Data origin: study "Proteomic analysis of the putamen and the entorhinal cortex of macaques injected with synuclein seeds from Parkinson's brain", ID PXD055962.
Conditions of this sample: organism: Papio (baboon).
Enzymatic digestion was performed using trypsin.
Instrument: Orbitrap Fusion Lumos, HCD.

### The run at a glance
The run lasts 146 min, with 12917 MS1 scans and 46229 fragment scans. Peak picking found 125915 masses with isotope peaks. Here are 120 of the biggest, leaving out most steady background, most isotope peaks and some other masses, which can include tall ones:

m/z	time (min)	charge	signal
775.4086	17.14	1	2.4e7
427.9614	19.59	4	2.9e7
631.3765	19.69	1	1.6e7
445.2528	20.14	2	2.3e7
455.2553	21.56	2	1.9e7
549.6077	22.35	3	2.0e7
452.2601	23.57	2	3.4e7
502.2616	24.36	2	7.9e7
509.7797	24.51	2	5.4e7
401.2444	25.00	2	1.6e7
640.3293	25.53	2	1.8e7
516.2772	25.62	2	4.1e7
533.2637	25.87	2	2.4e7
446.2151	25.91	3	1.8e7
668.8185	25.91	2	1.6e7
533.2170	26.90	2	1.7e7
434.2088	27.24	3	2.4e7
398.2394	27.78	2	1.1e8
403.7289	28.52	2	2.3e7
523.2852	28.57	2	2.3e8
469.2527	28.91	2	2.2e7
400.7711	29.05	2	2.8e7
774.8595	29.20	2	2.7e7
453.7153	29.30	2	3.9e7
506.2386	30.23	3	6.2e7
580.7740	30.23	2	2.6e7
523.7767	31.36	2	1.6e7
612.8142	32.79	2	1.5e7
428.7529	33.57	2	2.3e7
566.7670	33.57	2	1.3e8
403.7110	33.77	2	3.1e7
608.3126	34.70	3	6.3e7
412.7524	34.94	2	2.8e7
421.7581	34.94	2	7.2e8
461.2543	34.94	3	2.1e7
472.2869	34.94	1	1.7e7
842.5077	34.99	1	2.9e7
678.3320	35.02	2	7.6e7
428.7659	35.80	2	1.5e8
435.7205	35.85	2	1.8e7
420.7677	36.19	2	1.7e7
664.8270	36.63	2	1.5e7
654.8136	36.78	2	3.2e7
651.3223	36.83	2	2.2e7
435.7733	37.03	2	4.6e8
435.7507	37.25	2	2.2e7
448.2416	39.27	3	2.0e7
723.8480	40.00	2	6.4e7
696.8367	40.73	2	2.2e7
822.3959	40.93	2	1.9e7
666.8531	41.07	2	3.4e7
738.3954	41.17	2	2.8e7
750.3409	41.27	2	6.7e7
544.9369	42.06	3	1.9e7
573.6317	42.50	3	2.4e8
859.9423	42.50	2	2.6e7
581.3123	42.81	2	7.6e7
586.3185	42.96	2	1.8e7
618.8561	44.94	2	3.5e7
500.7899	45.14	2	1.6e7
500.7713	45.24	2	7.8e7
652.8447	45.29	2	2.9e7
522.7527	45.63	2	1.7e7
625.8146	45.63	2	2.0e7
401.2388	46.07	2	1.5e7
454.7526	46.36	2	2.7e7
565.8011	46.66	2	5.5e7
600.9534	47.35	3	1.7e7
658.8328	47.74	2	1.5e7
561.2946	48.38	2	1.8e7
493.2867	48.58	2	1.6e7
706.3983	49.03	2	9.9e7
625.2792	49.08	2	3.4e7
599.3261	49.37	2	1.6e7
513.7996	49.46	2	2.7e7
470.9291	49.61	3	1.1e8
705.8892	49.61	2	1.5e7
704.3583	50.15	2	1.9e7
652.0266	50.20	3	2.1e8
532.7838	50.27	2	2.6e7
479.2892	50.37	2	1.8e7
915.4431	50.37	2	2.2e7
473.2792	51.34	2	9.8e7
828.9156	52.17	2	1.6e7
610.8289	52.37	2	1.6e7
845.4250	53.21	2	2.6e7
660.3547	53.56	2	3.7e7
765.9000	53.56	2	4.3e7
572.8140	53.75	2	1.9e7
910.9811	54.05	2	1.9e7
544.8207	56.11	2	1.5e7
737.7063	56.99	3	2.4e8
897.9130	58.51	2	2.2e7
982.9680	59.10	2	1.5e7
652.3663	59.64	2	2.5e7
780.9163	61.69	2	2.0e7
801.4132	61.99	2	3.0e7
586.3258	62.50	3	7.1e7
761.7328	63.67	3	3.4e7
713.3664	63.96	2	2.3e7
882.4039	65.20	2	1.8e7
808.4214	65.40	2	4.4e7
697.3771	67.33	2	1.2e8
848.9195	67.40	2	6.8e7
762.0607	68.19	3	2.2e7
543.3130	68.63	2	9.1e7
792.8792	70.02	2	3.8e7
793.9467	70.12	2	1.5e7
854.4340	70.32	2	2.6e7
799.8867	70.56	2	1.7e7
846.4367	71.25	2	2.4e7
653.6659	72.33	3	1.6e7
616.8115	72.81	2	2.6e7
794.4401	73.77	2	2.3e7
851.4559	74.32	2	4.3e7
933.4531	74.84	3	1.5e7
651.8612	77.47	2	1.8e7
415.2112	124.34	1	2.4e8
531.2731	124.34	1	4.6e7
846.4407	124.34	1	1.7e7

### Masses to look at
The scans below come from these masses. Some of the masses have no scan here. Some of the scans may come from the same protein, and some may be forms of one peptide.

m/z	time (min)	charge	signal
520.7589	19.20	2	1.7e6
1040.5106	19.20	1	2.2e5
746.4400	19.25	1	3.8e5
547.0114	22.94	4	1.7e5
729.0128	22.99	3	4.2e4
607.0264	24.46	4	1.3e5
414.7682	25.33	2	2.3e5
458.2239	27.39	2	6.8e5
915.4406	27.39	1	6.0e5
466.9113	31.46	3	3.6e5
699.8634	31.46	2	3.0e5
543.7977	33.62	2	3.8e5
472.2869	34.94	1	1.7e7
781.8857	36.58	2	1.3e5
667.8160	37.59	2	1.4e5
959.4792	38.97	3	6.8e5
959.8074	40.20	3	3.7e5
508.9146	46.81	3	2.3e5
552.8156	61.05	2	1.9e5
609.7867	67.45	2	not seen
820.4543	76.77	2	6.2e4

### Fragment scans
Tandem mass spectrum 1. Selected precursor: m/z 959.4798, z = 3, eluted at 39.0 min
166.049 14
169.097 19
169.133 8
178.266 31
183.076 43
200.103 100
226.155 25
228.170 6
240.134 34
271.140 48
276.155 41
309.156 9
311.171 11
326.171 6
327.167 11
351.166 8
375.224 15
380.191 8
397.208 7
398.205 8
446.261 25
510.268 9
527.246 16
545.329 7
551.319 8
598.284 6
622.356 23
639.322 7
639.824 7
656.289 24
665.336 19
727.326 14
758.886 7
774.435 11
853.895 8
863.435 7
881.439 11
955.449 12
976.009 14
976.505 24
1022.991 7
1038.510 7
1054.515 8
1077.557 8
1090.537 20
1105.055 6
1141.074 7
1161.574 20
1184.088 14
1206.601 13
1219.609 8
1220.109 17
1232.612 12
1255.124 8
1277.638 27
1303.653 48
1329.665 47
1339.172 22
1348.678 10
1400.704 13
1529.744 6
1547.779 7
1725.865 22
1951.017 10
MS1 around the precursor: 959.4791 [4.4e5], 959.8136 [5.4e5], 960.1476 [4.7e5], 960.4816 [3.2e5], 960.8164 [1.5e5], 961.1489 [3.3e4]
Peptide candidates:
1. AQAPAASAEEPKPVEAPAANSDQTVAVKE, almost certain
Source protein: Brain abundant membrane attached signal protein 1 (BASP1, A0A8I5N2B8, Papio anubis)
Ion assignments:
169.097: int(AP)
183.076: b2-NH3
200.103: b2
226.155: int(PK)
228.170: int(VK)
240.134: int(APA)
271.140: b3
276.155: y2
311.171: int(APAA)
326.171: int(PVE)
327.167: int(PAAS)
351.166: b4-NH3
375.224: y3
397.208: int(PVEA)
398.205: int(PAASA)
446.261: y4
510.268: b6
527.246: int(PAASAE)
545.329: y5
551.319: int(PKPVE)
622.356: int(PKPVEA)
665.336: y13^2
774.435: y7
863.435: y17^2
976.009: y19^2
976.505: y19^2+i
1090.537: y10
1105.055: y21^2
1161.574: y11
1184.088: y23^2
1219.609: y24^2
1220.109: y24^2+i
1232.612: y12
1255.124: y25^2
1303.653: y26^2
1329.665: y13
1339.172: y27^2
1400.704: y14
1529.744: y15
1547.779: b16
1725.865: y17
1951.017: y19

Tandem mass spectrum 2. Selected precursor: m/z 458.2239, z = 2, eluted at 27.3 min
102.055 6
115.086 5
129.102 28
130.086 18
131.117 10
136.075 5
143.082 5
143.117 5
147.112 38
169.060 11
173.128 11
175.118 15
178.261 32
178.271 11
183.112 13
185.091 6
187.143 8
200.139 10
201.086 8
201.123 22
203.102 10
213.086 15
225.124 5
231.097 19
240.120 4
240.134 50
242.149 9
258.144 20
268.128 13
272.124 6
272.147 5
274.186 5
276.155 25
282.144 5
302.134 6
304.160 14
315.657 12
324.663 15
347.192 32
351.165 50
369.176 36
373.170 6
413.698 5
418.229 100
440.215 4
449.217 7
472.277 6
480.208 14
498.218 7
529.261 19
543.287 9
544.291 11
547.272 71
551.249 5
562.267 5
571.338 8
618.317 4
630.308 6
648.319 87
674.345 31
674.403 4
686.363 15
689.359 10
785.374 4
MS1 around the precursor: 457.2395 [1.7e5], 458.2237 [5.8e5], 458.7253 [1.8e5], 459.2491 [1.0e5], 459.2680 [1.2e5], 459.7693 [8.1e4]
Peptide candidates:
1. (pyro)-QGVTEAAEK, almost certain
Source protein: Gamma-synuclein (A0A096P4D2, Papio anubis)
Ion assignments:
102.055: Imm-E
115.086: int(AA-CO)
129.102: y1-H2O
130.086: y1-NH3
143.082: int(AA)
147.112: y1
169.060: b2
173.128: int(VT-CO)
183.112: int(VT-H2O)
201.086: int(EA)
201.123: int(VT)
203.102: int(TE-CO)
213.086: int(TE-H2O)
231.097: int(TE)
240.134: a3
258.144: y2-H2O
268.128: b3
272.124: int(EAA)
276.155: y2
302.134: int(TEA)
315.657: y6-H2O^2
324.663: y6^2
347.192: y3
351.165: b4-H2O
369.176: b4
373.170: int(TEAA)
418.229: y4
449.217: parent-H2O^2
480.208: b5-H2O
498.218: b5
529.261: y5-H2O
547.272: y5
551.249: b6-H2O
630.308: y6-H2O
648.319: y6

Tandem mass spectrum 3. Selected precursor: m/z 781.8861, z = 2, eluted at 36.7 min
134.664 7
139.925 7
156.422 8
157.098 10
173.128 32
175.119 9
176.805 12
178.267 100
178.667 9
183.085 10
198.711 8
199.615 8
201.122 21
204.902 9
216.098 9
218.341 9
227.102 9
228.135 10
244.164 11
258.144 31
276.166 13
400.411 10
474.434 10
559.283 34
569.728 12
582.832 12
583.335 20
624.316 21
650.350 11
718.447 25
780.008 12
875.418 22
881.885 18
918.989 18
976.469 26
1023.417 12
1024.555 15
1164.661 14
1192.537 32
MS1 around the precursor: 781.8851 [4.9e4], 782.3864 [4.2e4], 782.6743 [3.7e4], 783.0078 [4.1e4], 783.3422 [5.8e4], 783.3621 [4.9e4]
Peptide candidates:
1. SIGLDTTTSQPAESR, almost certain
Source protein: Raftlin family member 2 (RFTN2, A0A096NDB5, Papio anubis)
Ion assignments:
173.128: a2
175.119: y1
201.122: b2
258.144: b3
559.283: y5
875.418: y8
976.469: y9
1192.537: y11

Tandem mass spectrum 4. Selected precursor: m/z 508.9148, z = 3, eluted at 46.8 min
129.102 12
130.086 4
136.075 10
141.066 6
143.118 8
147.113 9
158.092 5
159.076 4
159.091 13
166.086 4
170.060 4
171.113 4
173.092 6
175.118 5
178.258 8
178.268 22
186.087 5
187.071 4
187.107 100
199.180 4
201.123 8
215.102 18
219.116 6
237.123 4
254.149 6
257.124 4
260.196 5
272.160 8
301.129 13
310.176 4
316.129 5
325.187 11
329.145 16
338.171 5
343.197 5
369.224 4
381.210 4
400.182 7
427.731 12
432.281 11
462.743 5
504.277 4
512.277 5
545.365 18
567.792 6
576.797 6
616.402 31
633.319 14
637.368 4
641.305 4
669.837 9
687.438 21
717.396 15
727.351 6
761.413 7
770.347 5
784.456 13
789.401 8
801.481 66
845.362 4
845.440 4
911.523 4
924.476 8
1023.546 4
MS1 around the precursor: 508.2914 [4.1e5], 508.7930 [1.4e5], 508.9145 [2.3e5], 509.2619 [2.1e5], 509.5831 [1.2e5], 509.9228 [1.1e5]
Peptide candidates:
1. ADWEVYKEEISR, almost certain
Source protein: Transcription factor A, mitochondrial (A0A096P577, Papio anubis)
Ion assignments:
136.075: Imm-Y
158.092: y1-NH3
159.076: a2
159.091: Imm-W
175.118: y1
187.071: b2
381.210: y6^2
462.743: y7^2
504.277: y4
512.277: y8^2
567.792: y9-H2O^2
576.797: y9^2
633.319: y5
669.837: y10^2
727.351: y11^2
761.413: y6
924.476: y7
1023.546: y8

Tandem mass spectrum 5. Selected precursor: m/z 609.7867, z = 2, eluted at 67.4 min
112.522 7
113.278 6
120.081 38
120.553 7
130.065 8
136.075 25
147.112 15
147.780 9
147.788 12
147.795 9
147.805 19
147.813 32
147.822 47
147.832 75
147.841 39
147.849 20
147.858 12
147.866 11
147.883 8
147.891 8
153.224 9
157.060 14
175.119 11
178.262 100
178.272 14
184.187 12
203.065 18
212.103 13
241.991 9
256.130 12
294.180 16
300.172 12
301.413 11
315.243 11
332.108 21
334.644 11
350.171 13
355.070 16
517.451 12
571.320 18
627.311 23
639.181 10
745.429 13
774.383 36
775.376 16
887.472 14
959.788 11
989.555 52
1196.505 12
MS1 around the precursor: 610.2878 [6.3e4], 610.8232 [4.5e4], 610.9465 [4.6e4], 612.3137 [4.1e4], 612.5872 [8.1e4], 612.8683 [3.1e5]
Peptide candidates:
1. SDEIFFADFK, almost certain
Source protein: Rab3 GTPase-activating protein catalytic subunit (RAB3GAP1, A0A2I3LSE5, Papio anubis)
Ion assignments:
120.081: Imm-F
147.112: y1
203.065: b2
294.180: y2
332.108: b3
627.311: y5
774.383: y6

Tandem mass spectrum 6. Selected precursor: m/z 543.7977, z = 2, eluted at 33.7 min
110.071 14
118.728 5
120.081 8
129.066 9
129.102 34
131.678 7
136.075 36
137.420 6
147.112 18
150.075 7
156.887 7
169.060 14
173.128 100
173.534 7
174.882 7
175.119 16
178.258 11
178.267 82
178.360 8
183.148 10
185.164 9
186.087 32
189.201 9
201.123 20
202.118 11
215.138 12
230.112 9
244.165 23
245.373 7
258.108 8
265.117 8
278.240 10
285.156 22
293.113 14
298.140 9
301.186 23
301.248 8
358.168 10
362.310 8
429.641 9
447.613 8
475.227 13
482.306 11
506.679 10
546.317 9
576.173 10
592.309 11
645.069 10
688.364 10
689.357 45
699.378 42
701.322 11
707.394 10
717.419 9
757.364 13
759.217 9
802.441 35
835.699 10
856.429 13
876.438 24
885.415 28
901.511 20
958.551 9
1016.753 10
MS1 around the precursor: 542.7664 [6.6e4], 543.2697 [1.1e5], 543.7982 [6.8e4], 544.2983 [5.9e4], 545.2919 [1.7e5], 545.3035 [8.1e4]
Peptide candidates:
1. QGVDIEAARK, more likely than not
2. QGVIDEAARK, less likely
Source protein: Protein phosphatase 1 regulatory subunit (PPP1R12A, A0A8I5N830, Papio anubis), if the peptide is right
Ion assignments for the first candidate:
129.102: y1-H2O
147.112: y1
169.060: b2-NH3
186.087: b2
285.156: b3
802.441: y7
901.511: y8

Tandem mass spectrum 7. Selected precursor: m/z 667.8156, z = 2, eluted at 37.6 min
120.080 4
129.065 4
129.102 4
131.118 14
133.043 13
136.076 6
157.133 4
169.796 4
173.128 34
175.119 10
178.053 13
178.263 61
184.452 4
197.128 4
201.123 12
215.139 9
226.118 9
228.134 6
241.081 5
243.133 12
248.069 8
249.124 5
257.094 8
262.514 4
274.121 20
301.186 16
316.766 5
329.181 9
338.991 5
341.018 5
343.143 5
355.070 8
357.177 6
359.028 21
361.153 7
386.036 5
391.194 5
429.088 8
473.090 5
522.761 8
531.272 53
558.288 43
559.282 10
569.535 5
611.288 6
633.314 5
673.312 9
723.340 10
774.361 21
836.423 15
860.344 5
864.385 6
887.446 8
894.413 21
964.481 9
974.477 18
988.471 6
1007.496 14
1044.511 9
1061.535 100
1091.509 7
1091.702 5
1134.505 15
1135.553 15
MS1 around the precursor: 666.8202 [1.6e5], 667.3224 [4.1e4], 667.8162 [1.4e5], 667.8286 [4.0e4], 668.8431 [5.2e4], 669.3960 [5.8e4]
Peptide candidates:
1. SLC(cam)SLTDPANEK, almost certain
Source protein: Rap1 GTPase-GDP dissociation stimulator 1 (RAP1GDS1, A0A096N2B1, Papio anubis)
Ion assignments:
129.102: y1-H2O
133.043: Imm-C(cam)
173.128: a2
201.123: b2
343.143: b3-H2O
361.153: b3
558.288: y5
673.312: y6
774.361: y7
887.446: y8
974.477: y9
1134.505: y10
Further peaks fit a co-eluting peptide: TVQLSSSELESR/2 at m/z 668.34, with y1 175.119, b3 329.181, y3 391.194, y8 894.413, y9 1007.496, y10 1135.553

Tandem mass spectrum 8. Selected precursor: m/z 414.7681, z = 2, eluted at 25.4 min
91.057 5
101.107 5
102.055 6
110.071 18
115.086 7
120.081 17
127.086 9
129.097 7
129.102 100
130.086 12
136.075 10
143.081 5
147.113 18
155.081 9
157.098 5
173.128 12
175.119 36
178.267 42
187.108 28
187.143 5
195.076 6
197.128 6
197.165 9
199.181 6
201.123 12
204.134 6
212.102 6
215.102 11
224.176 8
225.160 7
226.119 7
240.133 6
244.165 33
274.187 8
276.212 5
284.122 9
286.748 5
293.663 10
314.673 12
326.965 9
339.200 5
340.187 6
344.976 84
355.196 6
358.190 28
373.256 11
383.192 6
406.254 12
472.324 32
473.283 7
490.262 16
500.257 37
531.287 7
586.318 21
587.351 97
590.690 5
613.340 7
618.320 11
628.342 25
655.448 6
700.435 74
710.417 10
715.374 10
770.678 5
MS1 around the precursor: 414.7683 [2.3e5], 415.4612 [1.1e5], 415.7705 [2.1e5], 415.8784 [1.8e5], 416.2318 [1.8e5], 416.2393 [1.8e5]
Peptide candidates:
1. KLDVVVR, almost certain
Source protein: Protein phosphatase 1 regulatory subunit 9B (PPP1R9B, A0A8I5NKP0, Papio anubis)
Ion assignments:
101.107: a1
175.119: y1
224.176: b2-H2O
225.160: b2-NH3
274.187: y2
339.200: b3-H2O
340.187: b3-NH3
373.256: y3
406.254: parent-NH3^2
472.324: y4
587.351: y5
700.435: y6

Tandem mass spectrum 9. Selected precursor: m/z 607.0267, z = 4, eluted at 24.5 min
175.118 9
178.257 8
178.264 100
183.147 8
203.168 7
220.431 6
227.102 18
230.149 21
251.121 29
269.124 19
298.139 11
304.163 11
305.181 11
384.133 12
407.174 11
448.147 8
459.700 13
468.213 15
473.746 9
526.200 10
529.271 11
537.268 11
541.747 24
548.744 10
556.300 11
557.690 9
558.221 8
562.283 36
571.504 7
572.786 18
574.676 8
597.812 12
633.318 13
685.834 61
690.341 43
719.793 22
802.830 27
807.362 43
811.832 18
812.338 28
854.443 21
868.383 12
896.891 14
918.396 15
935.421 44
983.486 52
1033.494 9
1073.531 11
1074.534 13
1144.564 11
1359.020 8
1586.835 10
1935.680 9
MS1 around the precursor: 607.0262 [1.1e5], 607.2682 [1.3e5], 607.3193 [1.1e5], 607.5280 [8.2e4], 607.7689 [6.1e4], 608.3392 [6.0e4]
Peptide candidates:
1. KDEGEGAAGAGDHQDPSLGAGEAASK, about even
Source protein: A-kinase anchoring protein 12 (AKAP12, A0A2I3LMR5, Papio anubis), if the peptide is right
Ion assignments:
227.102: b2-NH3
305.181: y3
562.283: y6
633.318: y7
690.341: y8
719.793: b15^2
802.830: b17-H2O^2
811.832: b17^2
812.338: b17^2+i
868.383: b18^2
896.891: b19^2

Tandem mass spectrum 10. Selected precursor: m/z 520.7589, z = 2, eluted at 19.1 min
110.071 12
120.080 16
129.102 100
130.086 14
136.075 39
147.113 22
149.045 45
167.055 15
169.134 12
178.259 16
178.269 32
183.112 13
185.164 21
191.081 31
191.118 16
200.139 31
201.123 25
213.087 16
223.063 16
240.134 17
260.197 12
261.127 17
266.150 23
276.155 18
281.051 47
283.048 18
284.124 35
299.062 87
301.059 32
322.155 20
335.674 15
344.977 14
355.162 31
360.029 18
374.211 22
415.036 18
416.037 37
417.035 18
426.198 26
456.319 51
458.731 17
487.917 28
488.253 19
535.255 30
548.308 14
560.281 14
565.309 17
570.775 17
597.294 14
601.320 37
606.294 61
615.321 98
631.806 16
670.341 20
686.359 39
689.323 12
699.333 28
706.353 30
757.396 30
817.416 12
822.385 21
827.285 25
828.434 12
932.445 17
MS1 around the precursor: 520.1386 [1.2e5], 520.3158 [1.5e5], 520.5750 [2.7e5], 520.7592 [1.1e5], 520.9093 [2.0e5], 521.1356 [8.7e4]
Peptide candidates:
1. DPAAAPATGNR, highly likely
Source protein: 2-oxoglutarate dehydrogenase-like, mitochondrial (OGDHL, A0A2I3MP74, Papio anubis)
Ion assignments:
213.087: b2
284.124: b3
355.162: b4
426.198: b5
615.321: y6
686.359: y7
757.396: y8
828.434: y9
Further peaks fit a co-eluting peptide: YWAAHDKEEAANR/3 at m/z 520.91, with y5 560.281, y6 689.323, y7 817.416, y8 932.445

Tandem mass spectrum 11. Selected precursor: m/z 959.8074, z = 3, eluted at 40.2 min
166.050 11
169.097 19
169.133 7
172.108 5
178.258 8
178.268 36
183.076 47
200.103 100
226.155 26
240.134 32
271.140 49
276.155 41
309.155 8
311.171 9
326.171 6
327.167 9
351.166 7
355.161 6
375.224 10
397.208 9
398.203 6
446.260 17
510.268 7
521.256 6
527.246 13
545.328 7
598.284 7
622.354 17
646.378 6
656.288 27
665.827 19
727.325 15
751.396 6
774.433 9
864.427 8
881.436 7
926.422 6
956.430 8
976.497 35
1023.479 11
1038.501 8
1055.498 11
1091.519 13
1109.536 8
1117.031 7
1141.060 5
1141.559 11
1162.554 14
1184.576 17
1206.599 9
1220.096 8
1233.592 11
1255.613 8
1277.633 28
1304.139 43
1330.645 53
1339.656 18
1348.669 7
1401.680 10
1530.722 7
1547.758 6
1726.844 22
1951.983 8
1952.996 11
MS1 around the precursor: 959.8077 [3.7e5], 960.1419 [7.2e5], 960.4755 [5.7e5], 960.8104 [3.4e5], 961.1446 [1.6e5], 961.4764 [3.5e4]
Relative to scan 1, the neutral mass is about 0.98 Da heavier. Recurring here: scan 1's b3, b6, b16, y2, y3, y4, y5 and y7. Moved by the same mass, divided by the ion's charge: that scan's y10 to 1091.519, y11 to 1162.554, y12 to 1233.592, y13 to 1330.645, y13^2 to 665.827.
Peptide candidates:
1. AQAPAASAEEPKPVEAPAAN(deam)SDQTVAVKE, highly likely
Source protein: Brain abundant membrane attached signal protein 1 (BASP1, A0A8I5N2B8, Papio anubis)
Ion assignments:
169.097: int(AP)
172.108: a2
183.076: b2-NH3
200.103: b2
226.155: int(PK)
240.134: int(APA)
271.140: b3
276.155: y2
311.171: int(APAA)
326.171: int(PVE)
327.167: int(PAAS)
351.166: b4-NH3
355.161: int(PAAN(deam))
375.224: y3
397.208: int(PVEA)
398.203: int(PAASA)
446.260: y4
510.268: b6
527.246: int(PAASAE)
545.328: y5
622.354: int(PKPVEA)
646.378: y6
665.827: y13^2
774.433: y7
926.422: b10
976.497: y9
1023.479: b11
1091.519: y10
1141.060: y22^2
1141.559: y22^2+i
1162.554: y11
1184.576: y23^2
1220.096: y24^2
1233.592: y12
1255.613: y25^2
1304.139: y26^2
1330.645: y13
1339.656: y27^2
1401.680: y14
1530.722: y15
1547.758: b16
1726.844: y17
1951.983: y19
1952.996: y19+i

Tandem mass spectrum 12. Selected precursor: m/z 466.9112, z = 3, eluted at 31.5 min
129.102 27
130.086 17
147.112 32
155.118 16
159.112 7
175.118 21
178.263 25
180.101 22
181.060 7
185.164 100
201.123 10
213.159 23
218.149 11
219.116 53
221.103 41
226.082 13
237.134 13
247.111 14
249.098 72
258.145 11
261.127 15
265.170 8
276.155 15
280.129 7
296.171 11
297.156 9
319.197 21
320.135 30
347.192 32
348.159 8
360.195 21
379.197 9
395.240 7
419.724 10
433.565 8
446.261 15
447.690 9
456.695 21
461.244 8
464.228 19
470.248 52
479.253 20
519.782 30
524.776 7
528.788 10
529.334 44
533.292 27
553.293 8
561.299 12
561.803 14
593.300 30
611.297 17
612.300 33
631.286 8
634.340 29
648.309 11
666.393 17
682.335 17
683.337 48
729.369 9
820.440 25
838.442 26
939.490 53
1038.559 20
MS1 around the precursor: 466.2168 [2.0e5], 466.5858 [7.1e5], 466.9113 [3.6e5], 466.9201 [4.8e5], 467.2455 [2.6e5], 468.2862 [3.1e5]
Peptide candidates:
1. ENVVHSVTSVAEK, almost certain
Source protein: Gamma-synuclein (A0A096P4D2, Papio anubis)
Ion assignments:
129.102: y1-H2O
130.086: y1-NH3
147.112: y1
226.082: b2-H2O
258.145: y2-H2O
276.155: y2
347.192: y3
446.261: y4
470.248: y9-H2O^2
479.253: y9^2
519.782: y10-H2O^2
528.788: y10^2
533.292: y5
634.340: y6
648.309: b6-H2O
820.440: y8
939.490: y9-H2O
1038.559: y10-H2O
Further peaks fit a co-eluting peptide: VIM(ox)VTGDHPITAK/3 at m/z 466.59, with b2 213.159, y2 218.149, y3 319.197, b3 360.195, y5 529.334, y6 666.393, y8 838.442

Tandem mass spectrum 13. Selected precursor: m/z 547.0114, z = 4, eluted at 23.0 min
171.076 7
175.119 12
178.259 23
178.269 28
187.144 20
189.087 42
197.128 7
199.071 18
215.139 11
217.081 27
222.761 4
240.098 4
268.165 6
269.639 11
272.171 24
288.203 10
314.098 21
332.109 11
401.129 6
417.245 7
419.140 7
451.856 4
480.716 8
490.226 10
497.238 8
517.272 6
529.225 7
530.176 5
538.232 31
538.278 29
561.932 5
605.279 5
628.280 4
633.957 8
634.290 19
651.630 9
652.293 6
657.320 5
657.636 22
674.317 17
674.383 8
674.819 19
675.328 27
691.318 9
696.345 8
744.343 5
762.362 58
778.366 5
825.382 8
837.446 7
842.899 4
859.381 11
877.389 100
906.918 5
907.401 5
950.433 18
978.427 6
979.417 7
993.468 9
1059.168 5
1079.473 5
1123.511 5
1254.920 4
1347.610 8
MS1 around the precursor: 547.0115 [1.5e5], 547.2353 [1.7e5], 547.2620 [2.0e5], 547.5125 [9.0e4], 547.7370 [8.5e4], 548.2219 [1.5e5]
Peptide candidates:
1. LTASEQAHPQEPAESAHEPR, almost certain
Source protein: A-kinase anchoring protein 12 (AKAP12, A0A2I3LMR5, Papio anubis)
Ion assignments:
175.119: y1
187.144: a2
197.128: b2-H2O
215.139: b2
268.165: b3-H2O
269.639: y4^2
272.171: y2
497.238: y9^2
538.278: y4
561.932: y15^3
633.957: y17^3
634.290: y17^3+i
652.293: int(PQEPAE)
657.636: y18^3
674.317: y12^2
674.819: y12^2+i
691.318: y19^3
696.345: y6
778.366: y14^2
825.382: y7
906.918: y16^2
950.433: y17^2
993.468: y9
Further peaks fit a co-eluting peptide: DTDSEEEIR/2 at m/z 547.24, with b2 217.081, y2 288.203, b3 332.109, y3 417.245, b4 419.140, y5 675.328, y6 762.362, y7 877.389

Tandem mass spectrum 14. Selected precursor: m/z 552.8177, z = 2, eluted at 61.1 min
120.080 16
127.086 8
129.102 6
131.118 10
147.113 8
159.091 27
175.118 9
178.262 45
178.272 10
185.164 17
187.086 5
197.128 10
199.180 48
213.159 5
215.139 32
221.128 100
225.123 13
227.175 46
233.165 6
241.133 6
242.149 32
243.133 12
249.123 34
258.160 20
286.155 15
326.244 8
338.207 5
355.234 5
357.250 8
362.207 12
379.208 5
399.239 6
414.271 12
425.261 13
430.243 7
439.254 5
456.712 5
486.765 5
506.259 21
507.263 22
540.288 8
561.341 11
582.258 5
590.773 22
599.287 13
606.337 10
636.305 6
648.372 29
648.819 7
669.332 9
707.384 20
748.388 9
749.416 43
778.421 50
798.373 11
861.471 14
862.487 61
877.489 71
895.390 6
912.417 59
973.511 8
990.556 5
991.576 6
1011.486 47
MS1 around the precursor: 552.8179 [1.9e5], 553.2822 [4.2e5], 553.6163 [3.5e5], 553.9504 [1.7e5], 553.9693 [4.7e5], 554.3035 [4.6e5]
Peptide candidates:
1. ELLTSFGPLK, almost certain
Source protein: Splicing factor U2AF subunit (U2AF2, A0A0A0MWY7, Papio anubis)
Ion assignments:
120.080: Imm-F
129.102: y1-H2O
147.113: y1
215.139: a2
225.123: b2-H2O
243.133: b2
338.207: b3-H2O
357.250: y3
414.271: y4
439.254: b4-H2O
561.341: y5
648.372: y6
748.388: b7
749.416: y7
Further peaks fit a co-eluting peptide: TFLVWVNEEDHLR/3 at m/z 553.28, with y1 175.118, b2 249.123, b3 362.207, y3 425.261, y4 540.288, y5 669.332, y6 798.373, y7 912.417, y8 1011.486

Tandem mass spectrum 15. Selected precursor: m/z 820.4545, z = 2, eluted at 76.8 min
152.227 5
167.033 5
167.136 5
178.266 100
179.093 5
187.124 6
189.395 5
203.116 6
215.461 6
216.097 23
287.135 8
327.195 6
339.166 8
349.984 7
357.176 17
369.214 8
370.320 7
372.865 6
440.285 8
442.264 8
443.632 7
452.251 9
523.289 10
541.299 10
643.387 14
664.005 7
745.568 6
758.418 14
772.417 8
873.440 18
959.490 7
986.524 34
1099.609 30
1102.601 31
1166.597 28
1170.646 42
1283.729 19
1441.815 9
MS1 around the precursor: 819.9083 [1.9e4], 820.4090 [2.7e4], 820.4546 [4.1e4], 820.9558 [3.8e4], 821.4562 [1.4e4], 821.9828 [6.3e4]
Peptide candidates:
1. TPSALAILDN(deam)ANVLAR, highly likely
Source protein: Fructose-bisphosphate aldolase (ALDOC, A0A096P398, Papio anubis)
Ion assignments:
339.166: b4-H2O
357.176: b4
369.214: int(PSAL)
452.251: b5-H2O
523.289: b6-H2O
541.299: b6
643.387: y6
758.418: y7
873.440: y8
986.524: y9
1099.609: y10
1170.646: y11
1283.729: y12

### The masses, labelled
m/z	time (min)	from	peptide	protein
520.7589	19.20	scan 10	DPAAAPATGNR	OGDHL
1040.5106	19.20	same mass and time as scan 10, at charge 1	DPAAAPATGNR	OGDHL
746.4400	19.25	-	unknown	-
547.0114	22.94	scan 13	LTASEQAHPQEPAESAHEPR	AKAP12
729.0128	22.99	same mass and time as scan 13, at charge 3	LTASEQAHPQEPAESAHEPR	AKAP12
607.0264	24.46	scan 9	KDEGEGAAGAGDHQDPSLGAGEAASK (uncertain)	AKAP12, if the peptide is right
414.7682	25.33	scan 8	KLDVVVR	PPP1R9B
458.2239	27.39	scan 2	(pyro)-QGVTEAAEK	Gamma-synuclein (A0A096P4D2)
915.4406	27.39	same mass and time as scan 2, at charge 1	(pyro)-QGVTEAAEK	Gamma-synuclein (A0A096P4D2)
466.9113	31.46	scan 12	ENVVHSVTSVAEK	Gamma-synuclein (A0A096P4D2)
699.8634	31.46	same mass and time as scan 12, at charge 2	ENVVHSVTSVAEK	Gamma-synuclein (A0A096P4D2)
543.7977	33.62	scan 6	QGVDIEAARK (uncertain)	PPP1R12A, if the peptide is right
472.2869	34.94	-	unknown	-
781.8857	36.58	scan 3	SIGLDTTTSQPAESR	RFTN2
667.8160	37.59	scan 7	SLC(cam)SLTDPANEK	RAP1GDS1
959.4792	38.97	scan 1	AQAPAASAEEPKPVEAPAANSDQTVAVKE	BASP1
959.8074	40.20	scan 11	AQAPAASAEEPKPVEAPAAN(deam)SDQTVAVKE	BASP1
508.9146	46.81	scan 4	ADWEVYKEEISR	Transcription factor A, mitochondrial (A0A096P577)
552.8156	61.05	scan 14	ELLTSFGPLK	U2AF2
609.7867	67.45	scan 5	SDEIFFADFK	RAB3GAP1
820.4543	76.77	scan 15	TPSALAILDN(deam)ANVLAR	ALDOC

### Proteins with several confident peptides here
- Scans 2 and 12: 2 peptides of Gamma-synuclein (A0A096P4D2, Papio anubis). These scans cover residues 24-32 and 46-58 of its 127 residues.